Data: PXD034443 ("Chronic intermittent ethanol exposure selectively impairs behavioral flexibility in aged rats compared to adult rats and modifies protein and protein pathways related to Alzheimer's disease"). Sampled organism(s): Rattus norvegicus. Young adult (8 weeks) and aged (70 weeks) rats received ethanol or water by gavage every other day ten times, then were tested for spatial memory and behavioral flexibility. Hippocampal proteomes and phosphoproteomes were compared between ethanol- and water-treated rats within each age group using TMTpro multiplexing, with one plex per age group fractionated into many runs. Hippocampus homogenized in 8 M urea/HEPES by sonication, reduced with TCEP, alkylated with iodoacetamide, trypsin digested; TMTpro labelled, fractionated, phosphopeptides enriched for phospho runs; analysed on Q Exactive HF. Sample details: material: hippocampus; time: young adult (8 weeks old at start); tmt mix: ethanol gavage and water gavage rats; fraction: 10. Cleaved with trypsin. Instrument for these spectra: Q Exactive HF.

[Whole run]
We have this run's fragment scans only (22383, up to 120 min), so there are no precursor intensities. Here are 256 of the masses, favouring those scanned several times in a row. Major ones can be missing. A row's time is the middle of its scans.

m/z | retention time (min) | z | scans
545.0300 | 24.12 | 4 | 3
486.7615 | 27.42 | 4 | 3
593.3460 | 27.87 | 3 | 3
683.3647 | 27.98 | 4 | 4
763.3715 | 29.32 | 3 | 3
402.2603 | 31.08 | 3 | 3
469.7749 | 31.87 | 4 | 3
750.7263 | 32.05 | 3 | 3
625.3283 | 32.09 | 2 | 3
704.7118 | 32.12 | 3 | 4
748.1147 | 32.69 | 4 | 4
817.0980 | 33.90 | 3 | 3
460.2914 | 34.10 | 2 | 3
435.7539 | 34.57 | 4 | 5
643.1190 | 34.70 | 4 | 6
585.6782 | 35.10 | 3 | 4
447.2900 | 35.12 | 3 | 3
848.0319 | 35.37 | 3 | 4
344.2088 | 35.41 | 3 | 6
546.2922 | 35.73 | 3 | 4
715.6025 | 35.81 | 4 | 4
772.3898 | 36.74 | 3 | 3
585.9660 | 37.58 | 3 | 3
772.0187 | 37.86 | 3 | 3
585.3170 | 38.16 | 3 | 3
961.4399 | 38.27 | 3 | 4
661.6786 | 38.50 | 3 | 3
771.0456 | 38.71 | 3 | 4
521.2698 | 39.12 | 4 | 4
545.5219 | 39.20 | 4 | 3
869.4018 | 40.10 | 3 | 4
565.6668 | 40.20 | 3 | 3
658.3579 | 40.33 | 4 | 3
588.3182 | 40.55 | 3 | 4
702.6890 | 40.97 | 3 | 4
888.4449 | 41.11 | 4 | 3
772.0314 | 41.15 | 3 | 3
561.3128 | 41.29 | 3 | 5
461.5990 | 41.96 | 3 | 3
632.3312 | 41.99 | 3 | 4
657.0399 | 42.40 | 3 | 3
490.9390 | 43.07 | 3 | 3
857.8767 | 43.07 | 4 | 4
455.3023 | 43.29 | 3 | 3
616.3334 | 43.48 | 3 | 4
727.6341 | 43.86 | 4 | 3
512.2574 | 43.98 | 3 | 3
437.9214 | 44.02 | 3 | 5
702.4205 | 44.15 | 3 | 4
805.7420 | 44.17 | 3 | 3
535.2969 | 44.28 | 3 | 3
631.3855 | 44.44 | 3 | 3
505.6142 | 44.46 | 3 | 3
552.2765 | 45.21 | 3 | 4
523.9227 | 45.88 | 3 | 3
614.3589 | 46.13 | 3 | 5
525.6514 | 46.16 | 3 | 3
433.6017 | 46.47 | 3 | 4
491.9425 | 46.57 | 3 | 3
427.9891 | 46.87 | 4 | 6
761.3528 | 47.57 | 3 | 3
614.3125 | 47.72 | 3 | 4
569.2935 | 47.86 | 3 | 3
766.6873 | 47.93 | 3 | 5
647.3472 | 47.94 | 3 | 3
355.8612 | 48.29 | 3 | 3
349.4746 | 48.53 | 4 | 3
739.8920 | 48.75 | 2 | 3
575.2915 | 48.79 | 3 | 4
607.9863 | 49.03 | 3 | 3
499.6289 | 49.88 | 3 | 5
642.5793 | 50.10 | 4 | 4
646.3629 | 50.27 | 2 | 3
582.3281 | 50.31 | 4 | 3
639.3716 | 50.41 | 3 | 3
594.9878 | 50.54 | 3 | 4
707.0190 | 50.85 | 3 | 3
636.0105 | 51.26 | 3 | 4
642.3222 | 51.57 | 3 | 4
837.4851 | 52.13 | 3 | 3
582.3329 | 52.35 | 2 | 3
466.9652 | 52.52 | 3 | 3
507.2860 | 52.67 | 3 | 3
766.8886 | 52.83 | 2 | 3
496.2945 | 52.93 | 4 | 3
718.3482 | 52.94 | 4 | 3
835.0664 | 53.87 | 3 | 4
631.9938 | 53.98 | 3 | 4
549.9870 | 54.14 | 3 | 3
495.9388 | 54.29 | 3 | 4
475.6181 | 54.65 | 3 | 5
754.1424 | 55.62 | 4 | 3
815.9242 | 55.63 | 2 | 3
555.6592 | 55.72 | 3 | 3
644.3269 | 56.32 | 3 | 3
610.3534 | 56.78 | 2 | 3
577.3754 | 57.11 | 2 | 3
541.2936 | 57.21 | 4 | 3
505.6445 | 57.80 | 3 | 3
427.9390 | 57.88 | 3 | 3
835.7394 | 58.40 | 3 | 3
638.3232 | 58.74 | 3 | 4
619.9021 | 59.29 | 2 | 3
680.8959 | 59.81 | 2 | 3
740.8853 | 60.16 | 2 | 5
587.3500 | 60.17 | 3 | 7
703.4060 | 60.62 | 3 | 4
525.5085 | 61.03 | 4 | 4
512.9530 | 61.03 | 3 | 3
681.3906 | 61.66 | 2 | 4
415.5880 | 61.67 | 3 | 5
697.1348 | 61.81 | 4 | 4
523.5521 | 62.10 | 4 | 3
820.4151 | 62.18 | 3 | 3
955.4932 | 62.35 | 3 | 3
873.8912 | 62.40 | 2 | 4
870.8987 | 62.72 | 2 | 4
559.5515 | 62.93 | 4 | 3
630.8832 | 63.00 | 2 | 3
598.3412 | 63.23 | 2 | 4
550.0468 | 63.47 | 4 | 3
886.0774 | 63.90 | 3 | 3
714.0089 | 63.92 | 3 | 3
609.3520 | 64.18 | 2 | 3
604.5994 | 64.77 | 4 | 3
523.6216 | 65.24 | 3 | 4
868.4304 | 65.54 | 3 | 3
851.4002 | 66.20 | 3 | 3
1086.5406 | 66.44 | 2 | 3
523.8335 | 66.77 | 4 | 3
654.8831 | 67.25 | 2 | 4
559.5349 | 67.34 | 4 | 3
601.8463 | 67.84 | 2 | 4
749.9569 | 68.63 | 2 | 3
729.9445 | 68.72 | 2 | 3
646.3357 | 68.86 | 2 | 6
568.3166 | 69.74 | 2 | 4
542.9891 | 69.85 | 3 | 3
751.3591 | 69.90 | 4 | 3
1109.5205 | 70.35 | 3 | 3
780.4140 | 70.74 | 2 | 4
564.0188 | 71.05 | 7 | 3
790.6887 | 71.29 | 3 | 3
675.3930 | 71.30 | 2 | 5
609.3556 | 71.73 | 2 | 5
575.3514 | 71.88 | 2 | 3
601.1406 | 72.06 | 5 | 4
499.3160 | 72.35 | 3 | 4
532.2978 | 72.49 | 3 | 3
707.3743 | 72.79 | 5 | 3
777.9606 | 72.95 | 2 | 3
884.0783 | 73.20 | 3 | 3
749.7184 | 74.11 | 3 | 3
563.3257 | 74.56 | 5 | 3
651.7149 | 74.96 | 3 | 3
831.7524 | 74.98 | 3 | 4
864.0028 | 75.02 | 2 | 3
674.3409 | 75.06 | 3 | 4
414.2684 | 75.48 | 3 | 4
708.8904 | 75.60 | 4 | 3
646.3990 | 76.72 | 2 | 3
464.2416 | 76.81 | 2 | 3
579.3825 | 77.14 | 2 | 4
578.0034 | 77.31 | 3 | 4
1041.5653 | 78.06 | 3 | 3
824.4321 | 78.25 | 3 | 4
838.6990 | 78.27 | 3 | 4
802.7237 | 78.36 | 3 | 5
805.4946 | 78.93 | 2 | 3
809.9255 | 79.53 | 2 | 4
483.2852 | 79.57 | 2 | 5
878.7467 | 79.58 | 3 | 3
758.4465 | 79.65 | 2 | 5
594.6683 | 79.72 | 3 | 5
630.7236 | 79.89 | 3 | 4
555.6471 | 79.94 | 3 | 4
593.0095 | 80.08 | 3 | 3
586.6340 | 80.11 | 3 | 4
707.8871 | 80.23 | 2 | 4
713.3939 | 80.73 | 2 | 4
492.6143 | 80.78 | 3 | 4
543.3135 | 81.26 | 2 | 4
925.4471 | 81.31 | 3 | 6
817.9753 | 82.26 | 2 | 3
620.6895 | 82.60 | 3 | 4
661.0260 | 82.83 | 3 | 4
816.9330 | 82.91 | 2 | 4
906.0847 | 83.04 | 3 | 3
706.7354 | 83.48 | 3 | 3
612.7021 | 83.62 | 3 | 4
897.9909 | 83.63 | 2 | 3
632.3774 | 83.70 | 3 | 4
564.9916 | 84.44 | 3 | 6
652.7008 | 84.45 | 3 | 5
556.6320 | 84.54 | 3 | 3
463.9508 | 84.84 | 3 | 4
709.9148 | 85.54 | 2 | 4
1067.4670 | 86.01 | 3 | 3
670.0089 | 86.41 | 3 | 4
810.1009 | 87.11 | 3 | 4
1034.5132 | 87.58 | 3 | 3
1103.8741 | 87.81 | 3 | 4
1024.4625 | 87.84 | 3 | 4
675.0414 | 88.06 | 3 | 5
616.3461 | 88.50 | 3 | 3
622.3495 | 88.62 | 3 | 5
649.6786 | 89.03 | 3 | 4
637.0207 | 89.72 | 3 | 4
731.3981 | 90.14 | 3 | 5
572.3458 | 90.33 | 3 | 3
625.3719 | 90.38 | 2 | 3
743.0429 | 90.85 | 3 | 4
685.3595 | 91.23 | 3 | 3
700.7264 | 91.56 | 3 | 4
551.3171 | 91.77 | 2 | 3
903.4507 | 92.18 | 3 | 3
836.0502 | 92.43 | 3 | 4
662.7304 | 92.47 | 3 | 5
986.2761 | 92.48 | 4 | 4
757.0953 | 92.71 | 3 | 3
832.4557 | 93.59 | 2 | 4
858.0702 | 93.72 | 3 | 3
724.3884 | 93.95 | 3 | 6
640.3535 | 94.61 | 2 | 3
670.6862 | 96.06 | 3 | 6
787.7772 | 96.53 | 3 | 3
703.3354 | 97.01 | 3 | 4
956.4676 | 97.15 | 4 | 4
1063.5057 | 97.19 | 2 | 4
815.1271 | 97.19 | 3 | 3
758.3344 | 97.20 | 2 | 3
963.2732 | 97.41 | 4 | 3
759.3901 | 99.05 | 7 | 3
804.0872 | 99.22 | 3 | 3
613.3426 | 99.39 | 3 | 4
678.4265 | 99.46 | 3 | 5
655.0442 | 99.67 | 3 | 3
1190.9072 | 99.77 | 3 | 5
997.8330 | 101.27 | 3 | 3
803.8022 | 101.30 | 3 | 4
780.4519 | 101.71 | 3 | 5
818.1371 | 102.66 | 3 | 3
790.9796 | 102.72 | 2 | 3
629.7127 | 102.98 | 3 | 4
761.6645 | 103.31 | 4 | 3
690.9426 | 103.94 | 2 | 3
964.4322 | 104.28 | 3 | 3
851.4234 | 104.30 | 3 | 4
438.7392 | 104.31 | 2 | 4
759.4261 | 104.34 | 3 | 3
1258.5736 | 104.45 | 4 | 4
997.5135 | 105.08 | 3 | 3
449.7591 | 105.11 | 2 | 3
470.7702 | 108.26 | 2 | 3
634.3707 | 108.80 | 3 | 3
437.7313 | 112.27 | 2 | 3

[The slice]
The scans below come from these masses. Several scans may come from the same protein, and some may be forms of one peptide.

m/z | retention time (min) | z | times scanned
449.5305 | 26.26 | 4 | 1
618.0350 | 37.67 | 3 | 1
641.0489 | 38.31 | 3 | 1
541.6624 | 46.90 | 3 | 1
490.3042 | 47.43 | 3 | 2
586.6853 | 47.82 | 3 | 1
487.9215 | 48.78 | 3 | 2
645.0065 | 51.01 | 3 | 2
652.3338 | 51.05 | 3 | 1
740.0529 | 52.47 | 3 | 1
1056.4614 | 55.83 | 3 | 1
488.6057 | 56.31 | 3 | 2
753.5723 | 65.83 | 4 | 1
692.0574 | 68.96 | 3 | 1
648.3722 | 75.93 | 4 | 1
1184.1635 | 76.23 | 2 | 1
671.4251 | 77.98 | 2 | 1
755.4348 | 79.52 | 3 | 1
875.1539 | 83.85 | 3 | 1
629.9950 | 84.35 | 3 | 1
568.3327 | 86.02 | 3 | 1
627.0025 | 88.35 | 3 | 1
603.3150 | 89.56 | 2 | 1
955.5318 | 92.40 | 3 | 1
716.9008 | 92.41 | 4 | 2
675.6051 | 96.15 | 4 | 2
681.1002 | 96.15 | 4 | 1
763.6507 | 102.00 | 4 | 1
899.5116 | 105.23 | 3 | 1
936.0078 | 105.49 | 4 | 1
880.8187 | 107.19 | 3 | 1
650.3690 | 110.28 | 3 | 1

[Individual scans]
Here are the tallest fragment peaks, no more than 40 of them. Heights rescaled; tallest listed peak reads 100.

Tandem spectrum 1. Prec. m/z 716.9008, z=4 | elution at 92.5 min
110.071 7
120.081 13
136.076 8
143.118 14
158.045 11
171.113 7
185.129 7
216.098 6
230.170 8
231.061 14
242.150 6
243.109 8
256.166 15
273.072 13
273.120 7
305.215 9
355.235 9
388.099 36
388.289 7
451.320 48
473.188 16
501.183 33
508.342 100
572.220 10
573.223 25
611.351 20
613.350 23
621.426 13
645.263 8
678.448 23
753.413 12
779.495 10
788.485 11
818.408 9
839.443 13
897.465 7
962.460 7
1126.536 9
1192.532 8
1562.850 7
Likeliest peptide: SGQSYLAAGLLQNQVAVVTGGATGIGK(tmtpro)
Assignment confidence: 0.60
Also possible: other [0.40]
Source protein: Peroxisomal trans-2-enoyl-CoA reductase (Pecr, Q9WVK3), if the peptide is right
Assigned peaks: 136.076 -> Imm-Y; 216.098 -> int TGG; 242.150 -> int AGL; 256.166 -> int LAA; 273.120 -> b3; 305.215 -> intact tag; 355.235 -> int LLQ; 451.320 -> y1; 508.342 -> y2; 621.426 -> y3; 678.448 -> y4; 779.495 -> y5

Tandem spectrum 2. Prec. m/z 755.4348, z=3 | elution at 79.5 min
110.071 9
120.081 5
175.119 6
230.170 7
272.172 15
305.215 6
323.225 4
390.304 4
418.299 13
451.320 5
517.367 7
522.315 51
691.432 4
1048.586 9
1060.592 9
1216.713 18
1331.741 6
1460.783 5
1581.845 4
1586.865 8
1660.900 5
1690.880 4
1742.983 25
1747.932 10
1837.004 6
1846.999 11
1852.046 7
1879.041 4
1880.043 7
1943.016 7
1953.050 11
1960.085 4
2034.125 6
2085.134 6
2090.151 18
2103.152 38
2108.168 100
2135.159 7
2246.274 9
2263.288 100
Likeliest peptide: (tmtpro)-LVSSIEDFK(tmtpro)DHIPR
Assignment confidence: 0.99
Also possible: none close
Source protein: Nck-associated protein 1 (Nckap1, P55161)
Assigned peaks: 110.071 -> Imm-H; 120.081 -> Imm-F; 175.119 -> y1; 272.172 -> y2; 305.215 -> intact tag; 390.304 -> a1; 418.299 -> b1; 517.367 -> b2; 522.315 -> y4; 691.432 -> b4; 1048.586 -> b7; 1216.713 -> y7; 1331.741 -> y8; 1460.783 -> y9; 1660.900 -> y11; 1742.983 -> b10; 1747.932 -> y12; 1846.999 -> y13; 1852.046 -> a11; 1880.043 -> b11

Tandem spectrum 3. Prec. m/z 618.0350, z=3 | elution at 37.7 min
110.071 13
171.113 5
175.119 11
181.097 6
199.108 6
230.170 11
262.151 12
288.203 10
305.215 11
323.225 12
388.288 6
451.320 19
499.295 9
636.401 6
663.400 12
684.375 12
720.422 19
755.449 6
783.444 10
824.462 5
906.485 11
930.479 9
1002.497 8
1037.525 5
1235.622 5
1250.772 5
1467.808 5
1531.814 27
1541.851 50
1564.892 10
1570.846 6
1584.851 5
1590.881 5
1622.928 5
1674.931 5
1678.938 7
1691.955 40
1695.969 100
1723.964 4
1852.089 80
Likeliest peptide: (tmtpro)-K(tmtpro)ISNAQNAELR
Assignment confidence: 0.60
Also possible: other [0.40]
Source protein: Aminopeptidase B (Rnpep, O09175), if the peptide is right
Assigned peaks: 175.119 -> y1; 288.203 -> y2; 305.215 -> intact tag; 1002.497 -> y9; 1250.772 -> b6; 1564.892 -> b9; 1852.089 -> parent

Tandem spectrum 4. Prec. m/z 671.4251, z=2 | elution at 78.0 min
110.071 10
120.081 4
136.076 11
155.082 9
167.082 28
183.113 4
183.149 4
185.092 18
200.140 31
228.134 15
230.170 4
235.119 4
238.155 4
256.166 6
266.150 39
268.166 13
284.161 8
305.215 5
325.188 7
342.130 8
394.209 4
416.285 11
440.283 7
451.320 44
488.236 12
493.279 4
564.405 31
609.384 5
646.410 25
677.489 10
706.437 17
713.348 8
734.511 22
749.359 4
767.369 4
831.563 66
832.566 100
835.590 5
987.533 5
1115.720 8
Likeliest peptide: NLPSVPGLLK(tmtpro)
Assignment confidence: 0.99
Also possible: none close
Source protein: Amine oxidase [flavin-containing] A (Maoa, P21396)
Assigned peaks: 200.140 -> a2; 228.134 -> b2; 266.150 -> int PSV-H2O; 268.166 -> int PGL; 284.161 -> int PSV; 305.215 -> intact tag; 325.188 -> b3; 394.209 -> b4-H2O; 416.285 -> y5(2+); 451.320 -> y1; 493.279 -> b5-H2O; 564.405 -> y2; 677.489 -> y3; 734.511 -> y4; 831.563 -> y5

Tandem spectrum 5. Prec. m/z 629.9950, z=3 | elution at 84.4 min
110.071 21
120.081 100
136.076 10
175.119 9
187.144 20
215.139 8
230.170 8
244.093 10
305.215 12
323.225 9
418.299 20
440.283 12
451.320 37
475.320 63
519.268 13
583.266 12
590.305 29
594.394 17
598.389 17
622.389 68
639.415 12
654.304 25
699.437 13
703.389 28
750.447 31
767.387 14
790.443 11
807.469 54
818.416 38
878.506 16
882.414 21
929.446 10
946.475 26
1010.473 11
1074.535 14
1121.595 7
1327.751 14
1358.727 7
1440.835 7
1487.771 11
Likeliest peptide: (tmtpro)-LGFQGAQDLANM(ox)FR
Assignment confidence: 0.99
Also possible: none close
Source protein: NmrA-like family domain-containing protein 1 (Nmral1, A0A8I6G633)
Assigned peaks: 120.081 -> Imm-F; 175.119 -> y1; 244.093 -> int QD; 305.215 -> intact tag; 418.299 -> b1; 475.320 -> b2; 519.268 -> y4-CH4SO; 583.266 -> y4; 590.305 -> y5-CH4SO; 594.394 -> a3; 622.389 -> b3; 654.304 -> y5; 703.389 -> y6-CH4SO; 750.447 -> b4; 767.387 -> y6; 790.443 -> b5-NH3; 807.469 -> b5; 818.416 -> y7-CH4SO; 878.506 -> b6; 882.414 -> y7; 946.475 -> y8-CH4SO; 1010.473 -> y8; 1074.535 -> y10-CH4SO; 1121.595 -> b8

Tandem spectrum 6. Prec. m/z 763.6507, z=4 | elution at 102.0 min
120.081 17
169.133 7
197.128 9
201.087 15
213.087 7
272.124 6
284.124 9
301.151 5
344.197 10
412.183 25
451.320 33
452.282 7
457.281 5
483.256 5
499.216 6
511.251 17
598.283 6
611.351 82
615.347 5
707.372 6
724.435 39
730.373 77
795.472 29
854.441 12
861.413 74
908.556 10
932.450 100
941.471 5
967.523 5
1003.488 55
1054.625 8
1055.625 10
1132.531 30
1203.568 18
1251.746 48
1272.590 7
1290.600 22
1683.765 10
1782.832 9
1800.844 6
Likeliest peptide: (tmtpro)-FYDMAAEASPDAQVPVFLALC(cam)K(tmtpro)
Assignment confidence: 0.99
Also possible: none close
Source protein: Protein sel-1 homolog 1 (Sel1l, Q80Z70)
Assigned peaks: 120.081 -> Imm-F; 169.133 -> int VP-CO; 197.128 -> int VP; 201.087 -> int AE; 213.087 -> int PD; 272.124 -> int AAE; 284.124 -> int PDA; 344.197 -> int PVF; 412.183 -> int PDAQ; 451.320 -> y1; 452.282 -> b1; 457.281 -> int PVFL; 511.251 -> int PDAQV; 611.351 -> y2; 615.347 -> b2; 724.435 -> y3; 730.373 -> b3; 795.472 -> y4; 861.413 -> b4; 908.556 -> y5; 932.450 -> b5; 1003.488 -> b6; 1055.625 -> y6; 1132.531 -> b7; 1203.568 -> b8; 1251.746 -> y8; 1272.590 -> b9-H2O; 1290.600 -> b9; 1683.765 -> b13-H2O; 1782.832 -> b14-H2O; 1800.844 -> b14

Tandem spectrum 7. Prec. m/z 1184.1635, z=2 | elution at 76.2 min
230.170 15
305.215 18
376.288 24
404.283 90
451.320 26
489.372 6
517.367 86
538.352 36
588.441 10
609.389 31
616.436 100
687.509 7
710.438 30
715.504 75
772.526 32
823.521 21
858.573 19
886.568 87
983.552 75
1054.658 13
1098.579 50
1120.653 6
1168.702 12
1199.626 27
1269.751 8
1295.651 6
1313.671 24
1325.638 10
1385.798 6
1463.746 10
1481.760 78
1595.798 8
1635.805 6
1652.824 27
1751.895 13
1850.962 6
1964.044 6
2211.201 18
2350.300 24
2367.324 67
Likeliest peptide: (tmtpro)-VIVVGNPANTN(deam)C(cam)LTASK(tmtpro)
Assignment confidence: 0.99
Also possible: none close
Source protein: Malate dehydrogenase, cytoplasmic (Mdh1, O88989)
Assigned peaks: 305.215 -> intact tag; 376.288 -> a1; 404.283 -> b1; 451.320 -> y1; 489.372 -> a2; 517.367 -> b2; 538.352 -> y2; 588.441 -> a3; 609.389 -> y3; 616.436 -> b3; 687.509 -> a4; 710.438 -> y4; 715.504 -> b4; 772.526 -> b5; 823.521 -> y5; 858.573 -> a6; 886.568 -> b6; 983.552 -> y6; 1054.658 -> b8; 1098.579 -> y7; 1168.702 -> b9; 1199.626 -> y8; 1269.751 -> b10; 1295.651 -> y9-H2O; 1313.671 -> y9; 1463.746 -> y11-H2O; 1481.760 -> y11; 1595.798 -> y12; 1635.805 -> y13-NH3; 1652.824 -> y13; 1751.895 -> y14; 1850.962 -> y15; 1964.044 -> y16; 2367.324 -> parent

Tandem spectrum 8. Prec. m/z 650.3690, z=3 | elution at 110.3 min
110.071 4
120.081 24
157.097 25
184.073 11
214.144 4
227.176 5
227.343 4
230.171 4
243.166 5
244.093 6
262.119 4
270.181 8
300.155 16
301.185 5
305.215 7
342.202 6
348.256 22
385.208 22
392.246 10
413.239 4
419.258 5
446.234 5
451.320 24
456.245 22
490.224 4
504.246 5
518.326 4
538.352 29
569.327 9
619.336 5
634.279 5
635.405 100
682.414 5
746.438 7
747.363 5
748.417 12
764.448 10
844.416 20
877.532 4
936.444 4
Likeliest peptide: none found

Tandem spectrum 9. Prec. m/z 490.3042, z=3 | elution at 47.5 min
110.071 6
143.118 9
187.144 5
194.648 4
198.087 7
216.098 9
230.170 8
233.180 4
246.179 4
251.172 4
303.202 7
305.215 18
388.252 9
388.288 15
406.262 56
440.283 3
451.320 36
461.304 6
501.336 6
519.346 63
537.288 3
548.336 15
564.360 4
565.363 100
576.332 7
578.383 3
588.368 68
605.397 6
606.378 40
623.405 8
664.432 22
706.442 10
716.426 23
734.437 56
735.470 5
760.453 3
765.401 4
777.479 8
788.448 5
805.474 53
Likeliest peptide: (tmtpro)-TISQAVNK(tmtpro)
Assignment confidence: 0.99
Also possible: none close
Source protein: Nck-associated protein 1 (Nckap1, P55161)
Assigned peaks: 198.087 -> int SQ-H2O; 216.098 -> int SQ; 305.215 -> intact tag; 406.262 -> b1; 451.320 -> y1; 501.336 -> b2-H2O; 519.346 -> b2; 548.336 -> y2-NH3; 565.363 -> y2; 578.383 -> a3; 588.368 -> b3-H2O; 606.378 -> b3; 664.432 -> y3; 706.442 -> a4; 716.426 -> b4-H2O; 734.437 -> b4; 735.470 -> y4; 777.479 -> a5; 788.448 -> b5-NH3; 805.474 -> b5

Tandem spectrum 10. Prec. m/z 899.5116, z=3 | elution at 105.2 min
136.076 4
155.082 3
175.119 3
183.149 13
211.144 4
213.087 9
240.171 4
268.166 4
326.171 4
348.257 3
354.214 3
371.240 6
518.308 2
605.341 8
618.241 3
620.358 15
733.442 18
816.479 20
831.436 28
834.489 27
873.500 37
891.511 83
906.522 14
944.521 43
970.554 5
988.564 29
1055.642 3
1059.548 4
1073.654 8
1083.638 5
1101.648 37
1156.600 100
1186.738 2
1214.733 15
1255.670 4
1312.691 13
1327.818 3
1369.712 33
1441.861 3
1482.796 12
Likeliest peptide: (tmtpro)-SLDLTGPLLLGGVPDLPESFPVR
Assignment confidence: 0.99
Also possible: none close
Source protein: Cadherin EGF LAG seven-pass G-type receptor 2 (Celsr2, Q9QYP2)
Assigned peaks: 155.082 -> int GP; 175.119 -> y1; 183.149 -> int PL-CO; 211.144 -> int PL; 213.087 -> int PD; 268.166 -> int GPL; 326.171 -> int PDL; 354.214 -> y3-NH3; 371.240 -> y3; 518.308 -> y4; 605.341 -> y5; 620.358 -> b3; 733.442 -> b4; 816.479 -> b5-H2O; 831.436 -> y7; 834.489 -> b5; 873.500 -> b6-H2O; 891.511 -> b6; 944.521 -> y8; 970.554 -> b7-H2O; 988.564 -> b7; 1059.548 -> y9; 1073.654 -> a8; 1083.638 -> b8-H2O; 1101.648 -> b8; 1156.600 -> y10; 1186.738 -> a9; 1214.733 -> b9; 1255.670 -> y11; 1312.691 -> y12; 1327.818 -> b10; 1369.712 -> y13; 1441.861 -> b12; 1482.796 -> y14

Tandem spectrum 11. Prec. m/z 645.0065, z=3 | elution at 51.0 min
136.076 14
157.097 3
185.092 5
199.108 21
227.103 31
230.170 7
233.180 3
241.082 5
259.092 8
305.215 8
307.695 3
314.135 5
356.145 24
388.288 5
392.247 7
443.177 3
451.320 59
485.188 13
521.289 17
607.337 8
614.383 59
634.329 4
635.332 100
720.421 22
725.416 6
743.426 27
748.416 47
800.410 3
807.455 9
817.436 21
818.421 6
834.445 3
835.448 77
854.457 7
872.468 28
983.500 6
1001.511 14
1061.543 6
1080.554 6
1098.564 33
Likeliest peptide: (tmtpro)-SENISPEEEYK(tmtpro)
Assignment confidence: 0.99
Also possible: none close
Source protein: Nck-associated protein 1 (Nckap1, P55161)
Assigned peaks: 136.076 -> Imm-Y; 157.097 -> int SP-CO; 185.092 -> int SP; 199.108 -> int PE-CO; 227.103 -> int PE; 241.082 -> int EE-H2O; 259.092 -> int EE; 305.215 -> intact tag; 307.695 -> y2(2+); 314.135 -> int SPE; 356.145 -> int PEE; 392.247 -> b1; 443.177 -> int SPEE; 451.320 -> y1; 485.188 -> int PEEE; 521.289 -> b2; 607.337 -> a3; 614.383 -> y2; 635.332 -> b3; 720.421 -> a4; 725.416 -> y3-H2O; 743.426 -> y3; 748.416 -> b4; 807.455 -> a5; 817.436 -> b5-H2O; 818.421 -> b5-NH3; 835.448 -> b5; 854.457 -> y4-H2O; 872.468 -> y4; 983.500 -> y5-H2O; 1001.511 -> y5; 1061.543 -> b7; 1080.554 -> y6-H2O; 1098.564 -> y6

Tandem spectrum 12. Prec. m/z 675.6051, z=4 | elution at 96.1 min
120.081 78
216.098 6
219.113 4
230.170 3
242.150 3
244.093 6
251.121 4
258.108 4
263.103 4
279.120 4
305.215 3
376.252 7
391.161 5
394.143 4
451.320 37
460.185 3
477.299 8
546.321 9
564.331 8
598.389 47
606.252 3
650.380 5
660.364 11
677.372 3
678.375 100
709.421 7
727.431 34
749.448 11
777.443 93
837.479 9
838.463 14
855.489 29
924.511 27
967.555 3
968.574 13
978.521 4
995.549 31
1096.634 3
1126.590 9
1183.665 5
Likeliest peptide: (tmtpro)-ATSNVFAMFDQSQIQEFK(tmtpro)
Assignment confidence: 0.99
Also possible: none close
Source protein: Myosin regulatory light chain 12B (Myl12b, P18666) (or a close relative)
Assigned peaks: 120.081 -> Imm-F; 216.098 -> int QS; 219.113 -> int FA; 242.150 -> int QI; 244.093 -> int DQ; 258.108 -> int QE; 263.103 -> int FD; 305.215 -> intact tag; 376.252 -> b1; 391.161 -> int FDQ; 394.143 -> int MFD; 451.320 -> y1; 477.299 -> b2; 546.321 -> b3-H2O; 564.331 -> b3; 598.389 -> y2; 650.380 -> a4; 660.364 -> b4-H2O; 678.375 -> b4; 709.421 -> y3-H2O; 727.431 -> y3; 749.448 -> a5; 777.443 -> b5; 837.479 -> y4-H2O; 838.463 -> y4-NH3; 855.489 -> y4; 924.511 -> b6; 967.555 -> a7; 968.574 -> y5; 978.521 -> b7-NH3; 995.549 -> b7; 1096.634 -> y6; 1126.590 -> b8; 1183.665 -> y7

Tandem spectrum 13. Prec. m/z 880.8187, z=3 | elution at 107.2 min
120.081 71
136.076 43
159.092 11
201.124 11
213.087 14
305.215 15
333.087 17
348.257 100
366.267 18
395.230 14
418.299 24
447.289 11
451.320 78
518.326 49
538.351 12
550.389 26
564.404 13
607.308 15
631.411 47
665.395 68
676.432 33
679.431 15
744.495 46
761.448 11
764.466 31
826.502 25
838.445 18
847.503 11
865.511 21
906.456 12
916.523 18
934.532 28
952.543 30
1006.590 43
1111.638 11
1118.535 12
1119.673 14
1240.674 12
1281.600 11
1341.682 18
Likeliest peptide: (tmtpro)-LPC(cam)YFENLLSYFLPQK(tmtpro)
Assignment confidence: 0.90
Also possible: none close
Source protein: NmrA-like family domain-containing protein 1 (Nmral1, A0A8I6G633)
Assigned peaks: 120.081 -> Imm-F; 136.076 -> Imm-Y; 305.215 -> intact tag; 418.299 -> b1; 451.320 -> y1; 676.432 -> y3; 838.445 -> b4; 1341.682 -> b8
Probable second peptide in the scan: (tmtpro)-NVLIFDLGGGTFDVSILTIEDGIFEVK(tmtpro) (4+), giving 518.326 -> b2; 550.389 -> y2; 631.411 -> b3; 679.431 -> y3; 744.495 -> b4; 826.502 -> y4; 1006.590 -> b6; 1111.638 -> y7; 1119.673 -> b7; 1240.674 -> y8

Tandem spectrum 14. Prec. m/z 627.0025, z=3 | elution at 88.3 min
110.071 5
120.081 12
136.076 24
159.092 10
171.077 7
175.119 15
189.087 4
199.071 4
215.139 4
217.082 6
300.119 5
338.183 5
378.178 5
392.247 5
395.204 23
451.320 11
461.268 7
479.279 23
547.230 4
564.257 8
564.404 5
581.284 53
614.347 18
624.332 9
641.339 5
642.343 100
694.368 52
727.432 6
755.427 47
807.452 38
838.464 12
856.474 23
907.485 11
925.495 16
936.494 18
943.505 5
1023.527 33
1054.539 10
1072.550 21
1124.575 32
Likeliest peptide: (tmtpro)-SSYITSEILWGYR
Assignment confidence: 0.99
Also possible: none close
Source protein: G protein-activated inward rectifier potassium channel 2 (A1Z0K7)
Assigned peaks: 136.076 -> Imm-Y; 159.092 -> Imm-W; 171.077 -> int TS-H2O; 175.119 -> y1; 189.087 -> int TS; 199.071 -> int SE-H2O; 215.139 -> int IT; 217.082 -> int SE; 338.183 -> y2; 378.178 -> y3-NH3; 392.247 -> b1; 395.204 -> y3; 461.268 -> b2-H2O; 479.279 -> b2; 564.257 -> y4-NH3; 581.284 -> y4; 614.347 -> a3; 624.332 -> b3-H2O; 642.343 -> b3; 694.368 -> y5; 727.432 -> a4; 755.427 -> b4; 807.452 -> y6; 838.464 -> b5-H2O; 856.474 -> b5; 925.495 -> b6-H2O; 936.494 -> y7; 943.505 -> b6; 1023.527 -> y8; 1054.539 -> b7-H2O; 1072.550 -> b7; 1124.575 -> y9

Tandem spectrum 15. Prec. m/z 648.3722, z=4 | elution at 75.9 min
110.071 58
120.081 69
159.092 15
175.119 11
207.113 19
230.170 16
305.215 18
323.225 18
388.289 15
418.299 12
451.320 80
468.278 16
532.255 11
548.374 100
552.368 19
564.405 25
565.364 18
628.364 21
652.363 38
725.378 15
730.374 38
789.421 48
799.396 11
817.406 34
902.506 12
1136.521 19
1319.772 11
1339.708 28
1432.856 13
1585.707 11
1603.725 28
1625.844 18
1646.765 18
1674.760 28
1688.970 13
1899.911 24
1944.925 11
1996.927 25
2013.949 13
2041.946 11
Likeliest peptide: (tmtpro)-AFEHLQQLELIK(tmtpro)PMER
Assignment confidence: 0.90
Also possible: none close
Source protein: Origin recognition complex subunit 4 (Orc4, Q6P9Z8)
Assigned peaks: 110.071 -> Imm-H; 120.081 -> Imm-F; 175.119 -> y1; 305.215 -> intact tag; 532.255 -> y4; 652.363 -> b3; 789.421 -> b4; 902.506 -> b5; 1319.772 -> y8; 1432.856 -> y9; 1688.970 -> y11

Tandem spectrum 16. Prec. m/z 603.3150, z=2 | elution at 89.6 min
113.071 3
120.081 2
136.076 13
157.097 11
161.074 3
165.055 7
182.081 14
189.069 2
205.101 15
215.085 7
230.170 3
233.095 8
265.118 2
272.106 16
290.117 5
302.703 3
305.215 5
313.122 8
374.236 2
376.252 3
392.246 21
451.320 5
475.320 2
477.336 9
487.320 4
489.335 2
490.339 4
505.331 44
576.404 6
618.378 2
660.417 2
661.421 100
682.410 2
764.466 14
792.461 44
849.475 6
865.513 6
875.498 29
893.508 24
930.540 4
Likeliest peptide: (tmtpro)-SIVGMTMY
Assignment confidence: 0.99
Also possible: none close
Source protein: Nck-associated protein 1 (Nckap1, P55161)
Assigned peaks: 136.076 -> Imm-Y; 157.097 -> int VG; 161.074 -> int GM-CO; 182.081 -> y1; 189.069 -> int GM; 205.101 -> int MT-CO; 215.085 -> int MT-H2O; 233.095 -> int MT; 272.106 -> int GMT-H2O; 290.117 -> int GMT; 305.215 -> intact tag; 313.122 -> y2; 392.246 -> b1; 477.336 -> a2; 487.320 -> b2-H2O; 505.331 -> b2; 576.404 -> a3; 661.421 -> b4; 764.466 -> a5; 792.461 -> b5; 865.513 -> a6; 875.498 -> b6-H2O; 893.508 -> b6

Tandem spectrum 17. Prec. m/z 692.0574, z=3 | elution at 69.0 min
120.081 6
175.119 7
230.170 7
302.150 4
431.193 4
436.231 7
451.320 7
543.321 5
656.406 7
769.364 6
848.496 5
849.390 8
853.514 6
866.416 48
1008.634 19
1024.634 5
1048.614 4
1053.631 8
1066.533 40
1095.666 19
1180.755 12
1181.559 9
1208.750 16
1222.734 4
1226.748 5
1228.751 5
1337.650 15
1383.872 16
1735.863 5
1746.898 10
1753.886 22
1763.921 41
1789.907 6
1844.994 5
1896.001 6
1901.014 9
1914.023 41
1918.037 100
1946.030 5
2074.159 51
Likeliest peptide: (tmtpro)-K(tmtpro)GVDSIPGFEFNR
Assignment confidence: 0.99
Also possible: none close
Source protein: Aminopeptidase B (Rnpep, O09175)
Assigned peaks: 120.081 -> Imm-F; 175.119 -> y1; 302.150 -> int PGF; 431.193 -> int PGFE; 436.231 -> y3; 769.364 -> y6; 849.390 -> y7-NH3; 866.416 -> y7; 1008.634 -> b4; 1066.533 -> y9; 1095.666 -> b5; 1180.755 -> a6; 1181.559 -> y10; 1208.750 -> b6; 1337.650 -> y12; 2074.159 -> parent

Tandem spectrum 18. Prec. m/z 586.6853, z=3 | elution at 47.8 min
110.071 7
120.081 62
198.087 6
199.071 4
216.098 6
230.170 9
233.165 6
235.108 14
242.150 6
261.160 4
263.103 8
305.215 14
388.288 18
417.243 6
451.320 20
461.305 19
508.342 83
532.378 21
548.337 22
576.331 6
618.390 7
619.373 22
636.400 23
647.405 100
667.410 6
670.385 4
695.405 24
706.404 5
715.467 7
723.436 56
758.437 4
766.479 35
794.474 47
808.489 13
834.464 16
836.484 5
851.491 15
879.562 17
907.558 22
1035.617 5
Likeliest peptide: VK(tmtpro)DFLQSQGK(tmtpro)
Assignment confidence: 0.99
Also possible: none close
Source protein: Aminopeptidase B (Rnpep, O09175)
Assigned peaks: 120.081 -> Imm-F; 198.087 -> int QS-H2O; 216.098 -> int QS; 233.165 -> int FL-CO; 235.108 -> int DF-CO; 242.150 -> int LQ; 261.160 -> int FL; 263.103 -> int DF; 305.215 -> intact tag; 417.243 -> y5-H2O(2+); 451.320 -> y1; 508.342 -> y2; 532.378 -> b2; 548.337 -> int K(tmtpro)D; 618.390 -> y3-H2O; 619.373 -> y3-NH3; 636.400 -> y3; 647.405 -> b3; 695.405 -> int K(tmtpro)DF; 706.404 -> y4-NH3; 723.436 -> y4; 766.479 -> a4; 794.474 -> b4; 808.489 -> int K(tmtpro)DFL; 834.464 -> y5-NH3; 851.491 -> y5; 879.562 -> a5; 907.558 -> b5; 1035.617 -> b6

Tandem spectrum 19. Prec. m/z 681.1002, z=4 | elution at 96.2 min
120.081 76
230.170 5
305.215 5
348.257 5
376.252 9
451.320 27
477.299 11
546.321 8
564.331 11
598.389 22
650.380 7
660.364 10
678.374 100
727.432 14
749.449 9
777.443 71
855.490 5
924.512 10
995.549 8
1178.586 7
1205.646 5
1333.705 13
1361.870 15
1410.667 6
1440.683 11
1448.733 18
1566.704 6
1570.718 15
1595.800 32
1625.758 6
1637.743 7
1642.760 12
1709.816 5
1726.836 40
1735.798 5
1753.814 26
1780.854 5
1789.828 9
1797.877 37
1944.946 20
Against scan 12, the neutral mass is about 21.98 Da heavier. Shared peaks include that scan's b4, b5, b6, b7, y1, y2, y3 and y4.
Likeliest peptide: (tmtpro)-ATSNVFAMFDQSQIQEFK(tmtpro) with a sodium ion in place of a proton (+21.982 Da); the site is not settled
Assignment confidence: 0.90
Also possible: none close
Source protein: Myosin regulatory light chain 12B (Myl12b, P18666) (or a close relative)
Assigned peaks: 120.081 -> Imm-F; 305.215 -> intact tag; 348.257 -> a1; 376.252 -> b1; 451.320 -> y1; 477.299 -> b2; 546.321 -> b3-H2O; 564.331 -> b3; 598.389 -> y2; 650.380 -> a4; 660.364 -> b4-H2O; 678.374 -> b4; 727.432 -> y3; 749.449 -> a5; 777.443 -> b5; 855.490 -> y4; 924.512 -> b6; 995.549 -> b7; 1410.667 -> b10; 1448.733 -> y9; 1595.800 -> y10; 1625.758 -> b12; 1709.816 -> y11-NH3; 1726.836 -> y11; 1735.798 -> b13-H2O; 1753.814 -> b13; 1780.854 -> y12-NH3; 1797.877 -> y12; 1944.946 -> y13

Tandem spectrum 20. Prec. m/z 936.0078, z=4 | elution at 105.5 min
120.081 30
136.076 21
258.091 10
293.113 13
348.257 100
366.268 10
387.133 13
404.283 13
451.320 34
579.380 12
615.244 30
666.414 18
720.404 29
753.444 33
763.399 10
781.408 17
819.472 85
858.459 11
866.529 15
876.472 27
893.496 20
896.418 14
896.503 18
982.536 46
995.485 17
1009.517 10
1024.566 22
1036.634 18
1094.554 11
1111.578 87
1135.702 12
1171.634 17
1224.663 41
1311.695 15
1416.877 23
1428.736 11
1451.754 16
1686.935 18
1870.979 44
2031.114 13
Likeliest peptide: (tmtpro)-VAMNVYELSSAAGLPC(cam)EIDPALVVALSSQK(tmtpro)
Assignment confidence: 0.99
Also possible: none close
Source protein: Nck-associated protein 1 (Nckap1, P55161)
Assigned peaks: 136.076 -> Imm-Y; 258.091 -> int PC(cam); 293.113 -> int YE; 387.133 -> int PC(cam)E; 404.283 -> b1; 451.320 -> y1; 579.380 -> y2; 615.244 -> int PC(cam)EID; 666.414 -> y3; 720.404 -> b4; 753.444 -> y4; 819.472 -> b5; 866.529 -> y5; 982.536 -> b6; 1036.634 -> y7; 1094.554 -> b7-NH3; 1111.578 -> b7; 1135.702 -> y8; 1224.663 -> b8; 1311.695 -> b9; 1416.877 -> y11; 1451.754 -> b11-H2O; 2031.114 -> y16

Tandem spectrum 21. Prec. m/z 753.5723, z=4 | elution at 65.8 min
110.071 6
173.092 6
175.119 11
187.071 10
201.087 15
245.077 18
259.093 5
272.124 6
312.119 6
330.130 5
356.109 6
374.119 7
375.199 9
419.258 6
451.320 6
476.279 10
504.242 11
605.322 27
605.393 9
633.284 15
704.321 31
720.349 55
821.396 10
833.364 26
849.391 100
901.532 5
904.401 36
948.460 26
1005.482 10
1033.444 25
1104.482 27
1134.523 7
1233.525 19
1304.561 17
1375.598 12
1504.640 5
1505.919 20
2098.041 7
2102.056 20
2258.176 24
Likeliest peptide: (tmtpro)-GGGEDEVGEEDEEAAEAEAEAEEAER
Assignment confidence: 0.99
Also possible: none close
Source protein: Neurosecretory protein VGF (Vgf, P20156)
Assigned peaks: 173.092 -> int EA-CO; 175.119 -> y1; 187.071 -> int GE; 201.087 -> int EA; 245.077 -> int ED; 259.093 -> int EE; 272.124 -> int EAA; 312.119 -> int EEA-H2O; 330.130 -> int EEA; 356.109 -> int EDE-H2O; 374.119 -> int EDE; 375.199 -> y3; 419.258 -> b2; 476.279 -> b3; 504.242 -> y4; 605.322 -> b4; 633.284 -> y5; 704.321 -> y6; 720.349 -> b5; 821.396 -> a6; 833.364 -> y7; 849.391 -> b6; 904.401 -> y8; 948.460 -> b7; 1005.482 -> b8; 1033.444 -> y9; 1104.482 -> y10; 1134.523 -> b9; 1233.525 -> y11; 1304.561 -> y12; 1375.598 -> y13; 1504.640 -> y14

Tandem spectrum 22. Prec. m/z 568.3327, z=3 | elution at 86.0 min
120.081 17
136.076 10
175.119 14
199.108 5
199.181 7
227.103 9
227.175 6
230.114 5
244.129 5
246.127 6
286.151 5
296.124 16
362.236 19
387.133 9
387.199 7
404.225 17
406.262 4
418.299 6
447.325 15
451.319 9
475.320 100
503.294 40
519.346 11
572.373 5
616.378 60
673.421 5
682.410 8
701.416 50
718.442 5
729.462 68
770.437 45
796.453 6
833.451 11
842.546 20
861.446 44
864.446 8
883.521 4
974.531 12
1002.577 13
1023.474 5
Likeliest peptide: (tmtpro)-GIPEC(cam)ILLVTQR
Assignment confidence: 0.99
Also possible: none close
Source protein: Rho guanine nucleotide exchange factor 28 (Arhgef28, P0C6P5) (or a close relative)
Assigned peaks: 175.119 -> y1; 199.108 -> int PE-CO; 199.181 -> int IL-CO; 227.103 -> int PE; 227.175 -> int IL; 230.114 -> int TQ; 286.151 -> y2-NH3; 362.236 -> b1; 387.133 -> int PEC(cam); 387.199 -> y3-NH3; 404.225 -> y3; 447.325 -> a2; 475.320 -> b2; 503.294 -> y4; 572.373 -> b3; 616.378 -> y5; 673.421 -> a4; 701.416 -> b4; 729.462 -> y6; 833.451 -> a5; 842.546 -> y7; 861.446 -> b5; 974.531 -> b6; 1002.577 -> y8

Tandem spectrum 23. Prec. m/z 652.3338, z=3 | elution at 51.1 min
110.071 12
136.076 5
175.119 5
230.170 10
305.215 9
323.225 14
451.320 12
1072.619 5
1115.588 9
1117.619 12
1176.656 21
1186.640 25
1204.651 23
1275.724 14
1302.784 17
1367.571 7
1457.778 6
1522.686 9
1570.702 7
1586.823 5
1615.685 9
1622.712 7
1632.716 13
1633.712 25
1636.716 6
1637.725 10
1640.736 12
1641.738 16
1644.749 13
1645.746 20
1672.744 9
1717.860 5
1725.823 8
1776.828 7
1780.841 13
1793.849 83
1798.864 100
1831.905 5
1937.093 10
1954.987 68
Likeliest peptide: (tmtpro)-SENISPEEEYK(tmtpro) with a sodium ion in place of a proton (+21.982 Da) (unlocalised)
Assignment confidence: 0.30
Also possible: (tmtpro)-SRTPSRQSC(cam)SGSSPR with an M+1 precursor [0.20]; other [0.50]
More than one sequence is compatible with the scan.
Source protein: Nck-associated protein 1 (Nckap1, P55161), if the peptide is right
Assigned peaks for the first candidate: 136.076 -> Imm-Y; 305.215 -> intact tag; 451.320 -> y1; 1954.987 -> parent

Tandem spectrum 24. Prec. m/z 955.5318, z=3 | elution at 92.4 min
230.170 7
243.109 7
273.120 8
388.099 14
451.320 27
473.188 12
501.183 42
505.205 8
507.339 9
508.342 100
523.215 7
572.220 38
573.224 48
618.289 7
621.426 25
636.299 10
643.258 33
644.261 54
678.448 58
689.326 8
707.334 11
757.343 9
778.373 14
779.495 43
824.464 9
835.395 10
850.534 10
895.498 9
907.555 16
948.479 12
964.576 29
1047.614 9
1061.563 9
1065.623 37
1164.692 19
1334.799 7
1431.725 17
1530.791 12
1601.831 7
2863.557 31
Likeliest peptide: SGQSYLAAGLLQNQVAVVTGGATGIGK(tmtpro)
Assignment confidence: 0.99
Also possible: none close
Source protein: Peroxisomal trans-2-enoyl-CoA reductase (Pecr, Q9WVK3)
Assigned peaks: 243.109 -> int QN; 273.120 -> b3; 451.320 -> y1; 505.205 -> b5-H2O; 508.342 -> y2; 523.215 -> b5; 618.289 -> b6-H2O; 621.426 -> y3; 636.299 -> b6; 678.448 -> y4; 689.326 -> b7-H2O; 707.334 -> b7; 778.373 -> b8; 779.495 -> y5; 835.395 -> b9; 850.534 -> y6; 907.555 -> y7; 948.479 -> b10; 964.576 -> y8; 1047.614 -> y9-H2O; 1061.563 -> b11; 1065.623 -> y9; 1164.692 -> y10; 1334.799 -> y12; 1431.725 -> b14; 1530.791 -> b15; 1601.831 -> b16

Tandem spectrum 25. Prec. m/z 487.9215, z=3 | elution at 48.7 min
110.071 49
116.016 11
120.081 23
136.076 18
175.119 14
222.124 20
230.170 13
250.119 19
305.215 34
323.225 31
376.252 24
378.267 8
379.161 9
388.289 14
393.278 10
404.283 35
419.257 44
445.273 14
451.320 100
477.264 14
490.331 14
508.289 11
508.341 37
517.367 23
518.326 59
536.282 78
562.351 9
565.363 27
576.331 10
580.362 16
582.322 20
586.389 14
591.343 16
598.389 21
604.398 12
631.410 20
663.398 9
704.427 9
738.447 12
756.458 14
Likeliest peptide: (tmtpro)-NC(cam)ESSEK(tmtpro)
Assignment confidence: 0.40
Also possible: other [0.60]
Source protein: Coiled-coil domain-containing protein 82 (Ccdc82, Q66H73), if the peptide is right
Assigned peaks: 305.215 -> intact tag; 419.257 -> b1; 451.320 -> y1; 562.351 -> y2-H2O; 580.362 -> y2

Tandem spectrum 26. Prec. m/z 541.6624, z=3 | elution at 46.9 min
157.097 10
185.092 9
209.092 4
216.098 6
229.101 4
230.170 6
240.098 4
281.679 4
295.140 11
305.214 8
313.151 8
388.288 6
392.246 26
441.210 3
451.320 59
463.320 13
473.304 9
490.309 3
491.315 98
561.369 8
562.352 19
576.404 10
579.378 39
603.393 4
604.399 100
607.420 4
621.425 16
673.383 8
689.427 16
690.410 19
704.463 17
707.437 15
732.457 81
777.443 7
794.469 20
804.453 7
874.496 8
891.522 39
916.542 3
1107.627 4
Likeliest peptide: (tmtpro)-SVLQPSQQK(tmtpro)
Assignment confidence: 0.99
Also possible: none close
Source protein: Nck-associated protein 1 (Nckap1, P55161)
Assigned peaks: 157.097 -> int PS-CO; 185.092 -> int PS; 216.098 -> int SQ; 281.679 -> y2-NH3(2+); 295.140 -> int QPS-H2O; 305.214 -> intact tag; 313.151 -> int QPS; 392.246 -> b1; 441.210 -> int QPSQ; 451.320 -> y1; 463.320 -> a2; 473.304 -> b2-H2O; 491.315 -> b2; 561.369 -> y2-H2O; 562.352 -> y2-NH3; 576.404 -> a3; 579.378 -> y2; 604.399 -> b3; 689.427 -> y3-H2O; 690.410 -> y3-NH3; 704.463 -> a4; 707.437 -> y3; 732.457 -> b4; 777.443 -> y4-NH3; 794.469 -> y4; 874.496 -> y5-NH3; 891.522 -> y5; 916.542 -> b6

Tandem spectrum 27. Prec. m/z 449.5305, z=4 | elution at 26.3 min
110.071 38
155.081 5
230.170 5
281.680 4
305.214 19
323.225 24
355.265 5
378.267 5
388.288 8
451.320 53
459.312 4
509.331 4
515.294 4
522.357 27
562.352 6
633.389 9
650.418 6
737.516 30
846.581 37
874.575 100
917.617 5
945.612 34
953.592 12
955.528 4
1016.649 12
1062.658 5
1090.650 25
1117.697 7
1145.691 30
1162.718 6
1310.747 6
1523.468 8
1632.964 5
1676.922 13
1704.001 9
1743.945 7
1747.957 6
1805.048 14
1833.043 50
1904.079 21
Likeliest peptide: (tmtpro)-K(tmtpro)HAAEQAK(tmtpro)
Assignment confidence: 0.99
Also possible: none close
Source protein: Sodium/calcium exchanger 3 (Slc8a3, P70549)
Assigned peaks: 110.071 -> Imm-H; 305.214 -> intact tag; 451.320 -> y1; 522.357 -> y2; 633.389 -> y3-NH3; 650.418 -> y3; 737.516 -> b1; 846.581 -> a2; 874.575 -> b2; 917.617 -> a3; 945.612 -> b3; 1016.649 -> b4; 1117.697 -> a5; 1145.691 -> b5

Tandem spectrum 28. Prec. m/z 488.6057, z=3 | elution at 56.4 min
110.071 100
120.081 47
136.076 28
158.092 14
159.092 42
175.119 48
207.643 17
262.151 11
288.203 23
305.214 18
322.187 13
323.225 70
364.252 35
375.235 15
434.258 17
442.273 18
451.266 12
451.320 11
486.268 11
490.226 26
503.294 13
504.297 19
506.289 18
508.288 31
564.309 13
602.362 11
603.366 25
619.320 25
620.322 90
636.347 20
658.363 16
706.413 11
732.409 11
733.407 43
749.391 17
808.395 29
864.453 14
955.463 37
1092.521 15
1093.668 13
Likeliest peptide: (tmtpro)-EEGLEVQISR
Assignment confidence: 0.99
Also possible: none close
Source protein: N-terminal EF-hand calcium-binding protein 2 (Necab2, F1LQY6)
Assigned peaks: 158.092 -> y1-NH3; 175.119 -> y1; 262.151 -> y2; 305.214 -> intact tag; 375.235 -> y3; 434.258 -> b1; 486.268 -> y4-NH3; 503.294 -> y4; 602.362 -> y5; 620.322 -> b3; 732.409 -> parent(2+); 733.407 -> b4

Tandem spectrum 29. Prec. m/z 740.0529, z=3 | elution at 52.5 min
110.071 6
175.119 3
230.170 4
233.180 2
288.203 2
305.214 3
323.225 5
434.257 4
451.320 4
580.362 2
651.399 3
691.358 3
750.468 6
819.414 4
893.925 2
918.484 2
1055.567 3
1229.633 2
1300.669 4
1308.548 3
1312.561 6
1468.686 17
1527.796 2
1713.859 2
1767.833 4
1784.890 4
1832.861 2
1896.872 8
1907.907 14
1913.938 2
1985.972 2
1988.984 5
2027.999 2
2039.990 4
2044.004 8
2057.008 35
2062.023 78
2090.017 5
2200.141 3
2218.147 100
Likeliest peptide: (tmtpro)-EAGEQVASSPADVAEK(tmtpro) plus a sodium ion in place of a proton (+21.982 Da), site not determined
Assignment confidence: 0.90
Also possible: none close
Source protein: 3-hydroxyisobutyrate dehydrogenase, mitochondrial (Hibadh, P29266)
Assigned peaks: 305.214 -> intact tag; 434.257 -> b1; 451.320 -> y1; 580.362 -> y2; 651.399 -> y3; 691.358 -> b4; 750.468 -> y4; 819.414 -> b5; 918.484 -> b6; 1055.567 -> y7; 1229.633 -> y9; 1300.669 -> y10; 1468.686 -> b12; 1527.796 -> y12; 1713.859 -> y14; 1767.833 -> b15; 1784.890 -> y15; 2218.147 -> parent

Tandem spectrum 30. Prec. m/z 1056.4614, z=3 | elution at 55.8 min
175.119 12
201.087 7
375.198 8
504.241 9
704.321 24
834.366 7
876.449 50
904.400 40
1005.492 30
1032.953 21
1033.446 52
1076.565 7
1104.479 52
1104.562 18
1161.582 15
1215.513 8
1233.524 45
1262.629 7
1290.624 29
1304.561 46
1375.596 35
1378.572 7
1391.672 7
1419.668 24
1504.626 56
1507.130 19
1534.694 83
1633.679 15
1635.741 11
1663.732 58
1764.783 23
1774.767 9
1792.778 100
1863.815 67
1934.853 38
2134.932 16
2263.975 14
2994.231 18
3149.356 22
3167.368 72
Relative to scan 21, this peptide measures about 156.10 Da heavier. Shared peaks include scan 21's y6, y8, y9, y10, y11, y12, y13 and y14. Moved by the same mass: that scan's b5 to 876.449 (b6 here), b6 to 1005.492 (b7 here), b7 to 1104.562 (b8 here), b8 to 1161.582 (b9 here), b9 to 1290.624 (b10 here).
Likeliest peptide: (tmtpro)-RGGGEDEVGEEDEEAAEAEAEAEEAER
Assignment confidence: 0.99
Also possible: none close
Source protein: Neurosecretory protein VGF (Vgf, P20156)
Assigned peaks: 175.119 -> y1; 201.087 -> int EA; 375.198 -> y3; 504.241 -> y4; 704.321 -> y6; 876.449 -> b6; 904.400 -> y8; 1005.492 -> b7; 1033.446 -> y9; 1076.565 -> a8; 1104.479 -> y10; 1104.562 -> b8; 1161.582 -> b9; 1215.513 -> y11-H2O; 1233.524 -> y11; 1262.629 -> a10; 1290.624 -> b10; 1304.561 -> y12; 1375.596 -> y13; 1391.672 -> a11; 1419.668 -> b11; 1504.626 -> y14; 1534.694 -> b12; 1633.679 -> y15; 1635.741 -> a13; 1663.732 -> b13; 1764.783 -> a14; 1774.767 -> b14-H2O; 1792.778 -> b14; 1863.815 -> b15; 1934.853 -> b16; 2134.932 -> b18; 2263.975 -> b19; 3167.368 -> parent

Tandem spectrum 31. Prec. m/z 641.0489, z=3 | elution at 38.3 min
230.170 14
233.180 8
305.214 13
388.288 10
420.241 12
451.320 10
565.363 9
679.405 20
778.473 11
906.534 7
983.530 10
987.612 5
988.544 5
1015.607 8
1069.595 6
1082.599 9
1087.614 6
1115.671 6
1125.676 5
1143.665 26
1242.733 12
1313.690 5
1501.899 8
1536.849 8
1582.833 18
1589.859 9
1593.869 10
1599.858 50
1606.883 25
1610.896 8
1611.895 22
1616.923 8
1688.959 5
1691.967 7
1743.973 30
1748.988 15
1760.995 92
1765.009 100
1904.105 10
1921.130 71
Likeliest peptide: (tmtpro)-DK(tmtpro)YQVNNK(tmtpro)
Assignment confidence: 0.99
Also possible: none close
Source protein: Phospholipase A and acyltransferase 3 (Plaat3, P53817)
Assigned peaks: 305.214 -> intact tag; 420.241 -> b1; 451.320 -> y1; 565.363 -> y2; 679.405 -> y3; 778.473 -> y4; 906.534 -> y5; 987.612 -> a3; 1015.607 -> b3; 1069.595 -> y6; 1115.671 -> a4; 1143.665 -> b4; 1242.733 -> b5; 1501.899 -> y7; 1921.130 -> parent

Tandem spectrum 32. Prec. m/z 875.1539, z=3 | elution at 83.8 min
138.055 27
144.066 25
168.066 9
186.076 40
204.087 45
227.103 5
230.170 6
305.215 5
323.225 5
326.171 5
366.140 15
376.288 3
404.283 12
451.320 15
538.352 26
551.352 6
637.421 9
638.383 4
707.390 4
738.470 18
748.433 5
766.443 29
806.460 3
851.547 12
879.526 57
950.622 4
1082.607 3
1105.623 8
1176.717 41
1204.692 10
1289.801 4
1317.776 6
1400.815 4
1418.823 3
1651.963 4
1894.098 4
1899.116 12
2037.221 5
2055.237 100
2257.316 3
Likeliest peptide: (tmtpro)-VFSQIPEVITVSK(tmtpro) with O-linked sugar of composition HexNAc2Hex1 (+568.212 Da) (unlocalised)
Assignment confidence: 0.90
Also possible: none close
Source protein: Versican core protein (Vcan, D4A8Y6)
Assigned peaks: 138.055 -> HexNAc fragment oxonium; 144.066 -> HexNAc fragment oxonium; 168.066 -> HexNAc-2H2O oxonium; 186.076 -> HexNAc-H2O oxonium; 204.087 -> HexNAc oxonium; 227.103 -> int PE; 305.215 -> intact tag; 326.171 -> int PEV; 366.140 -> HexHexNAc oxonium; 376.288 -> a1; 404.283 -> b1; 451.320 -> y1; 538.352 -> y2; 551.352 -> b2; 637.421 -> y3; 638.383 -> b3; 738.470 -> y4; 748.433 -> b4-H2O; 766.443 -> b4; 851.547 -> y5; 879.526 -> b5; 950.622 -> y6; 1105.623 -> b7; 1176.717 -> y8; 1204.692 -> b8; 1289.801 -> y9; 1317.776 -> b9; 1400.815 -> b10-H2O; 1418.823 -> b10; 1651.963 -> y12; 2055.237 -> Y0

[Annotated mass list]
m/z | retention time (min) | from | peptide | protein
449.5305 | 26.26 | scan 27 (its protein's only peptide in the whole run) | (tmtpro)-K(tmtpro)HAAEQAK(tmtpro) | Slc8a3 (rests on one peptide)
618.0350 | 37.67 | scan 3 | (tmtpro)-K(tmtpro)ISNAQNAELR (uncertain) | Rnpep, if the peptide is right
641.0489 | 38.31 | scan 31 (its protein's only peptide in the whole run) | (tmtpro)-DK(tmtpro)YQVNNK(tmtpro) | Plaat3 (rests on one peptide)
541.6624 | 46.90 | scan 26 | (tmtpro)-SVLQPSQQK(tmtpro) | Nckap1
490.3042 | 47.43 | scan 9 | (tmtpro)-TISQAVNK(tmtpro) | Nckap1
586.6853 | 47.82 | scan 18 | VK(tmtpro)DFLQSQGK(tmtpro) | Rnpep
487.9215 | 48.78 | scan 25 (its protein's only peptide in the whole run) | (tmtpro)-NC(cam)ESSEK(tmtpro) (only a guess) | Ccdc82, if the peptide is right (rests on one peptide)
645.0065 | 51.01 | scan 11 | (tmtpro)-SENISPEEEYK(tmtpro) | Nckap1
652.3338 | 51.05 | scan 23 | (tmtpro)-SENISPEEEYK(tmtpro), carrying a sodium ion in place of a proton (+21.982 Da) at an undetermined site (only a guess) | Nckap1, if the peptide is right
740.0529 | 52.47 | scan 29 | (tmtpro)-EAGEQVASSPADVAEK(tmtpro) with a sodium ion in place of a proton (+21.982 Da); the site is not settled | Hibadh
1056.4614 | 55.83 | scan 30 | (tmtpro)-RGGGEDEVGEEDEEAAEAEAEAEEAER | Vgf
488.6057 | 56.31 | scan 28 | (tmtpro)-EEGLEVQISR | Necab2
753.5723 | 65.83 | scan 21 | (tmtpro)-GGGEDEVGEEDEEAAEAEAEAEEAER | Vgf
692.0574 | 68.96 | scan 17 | (tmtpro)-K(tmtpro)GVDSIPGFEFNR | Rnpep
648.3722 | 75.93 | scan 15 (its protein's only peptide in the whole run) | (tmtpro)-AFEHLQQLELIK(tmtpro)PMER | Orc4 (rests on one peptide)
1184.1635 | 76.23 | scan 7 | (tmtpro)-VIVVGNPANTN(deam)C(cam)LTASK(tmtpro) | Mdh1
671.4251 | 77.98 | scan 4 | NLPSVPGLLK(tmtpro) | Maoa
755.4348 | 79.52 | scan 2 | (tmtpro)-LVSSIEDFK(tmtpro)DHIPR | Nckap1
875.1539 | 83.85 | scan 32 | (tmtpro)-VFSQIPEVITVSK(tmtpro) and O-linked sugar of composition HexNAc2Hex1 (+568.212 Da), position not fixed by the fragments | Vcan
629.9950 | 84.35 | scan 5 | (tmtpro)-LGFQGAQDLANM(ox)FR | Nmral1
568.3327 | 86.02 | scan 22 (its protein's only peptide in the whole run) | (tmtpro)-GIPEC(cam)ILLVTQR | Arhgef28 (or a close relative) (rests on one peptide)
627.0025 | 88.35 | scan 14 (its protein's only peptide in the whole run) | (tmtpro)-SSYITSEILWGYR | G protein-activated inward rectifier potassium channel 2 (A1Z0K7) (rests on one peptide)
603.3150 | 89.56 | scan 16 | (tmtpro)-SIVGMTMY | Nckap1
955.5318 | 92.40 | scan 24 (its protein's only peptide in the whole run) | SGQSYLAAGLLQNQVAVVTGGATGIGK(tmtpro) | Pecr (rests on one peptide)
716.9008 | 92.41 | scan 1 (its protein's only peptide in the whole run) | SGQSYLAAGLLQNQVAVVTGGATGIGK(tmtpro) (uncertain) | Pecr, if the peptide is right (rests on one peptide)
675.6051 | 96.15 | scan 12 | (tmtpro)-ATSNVFAMFDQSQIQEFK(tmtpro) | Myl12b (or a close relative)
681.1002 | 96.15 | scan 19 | (tmtpro)-ATSNVFAMFDQSQIQEFK(tmtpro) and a sodium ion in place of a proton (+21.982 Da), position not fixed by the fragments | Myl12b (or a close relative)
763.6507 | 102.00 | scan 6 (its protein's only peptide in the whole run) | (tmtpro)-FYDMAAEASPDAQVPVFLALC(cam)K(tmtpro) | Sel1l (rests on one peptide)
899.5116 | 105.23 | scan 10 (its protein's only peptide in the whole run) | (tmtpro)-SLDLTGPLLLGGVPDLPESFPVR | Celsr2 (rests on one peptide)
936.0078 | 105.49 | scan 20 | (tmtpro)-VAMNVYELSSAAGLPC(cam)EIDPALVVALSSQK(tmtpro) | Nckap1
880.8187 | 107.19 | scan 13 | (tmtpro)-LPC(cam)YFENLLSYFLPQK(tmtpro) | Nmral1
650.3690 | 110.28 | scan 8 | not assigned | -

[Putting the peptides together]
- Scans 2, 9, 11, 16, 20 and 26: 6 peptides of Nck-associated protein 1 (Nckap1, P55161). These scans cover residues 4-12, 636-643, 719-726, 935-948 and 954-994 of its 1128 residues. Scan 23 may belong here too.
- Scans 5 and 13: 2 peptides of NmrA-like family domain-containing protein 1 (Nmral1, A0A8I6G633). These scans cover residues 158-173 and 255-268 of its 305 residues.
- Scans 17 and 18: 2 peptides of Aminopeptidase B (Rnpep, O09175). These scans cover residues 469-481 and 591-600 of its 650 residues. Scan 3 may belong here too.
- Scans 21 and 30: 2 peptides of Neurosecretory protein VGF (Vgf, P20156). These scans cover residues 374-400 of its 617 residues.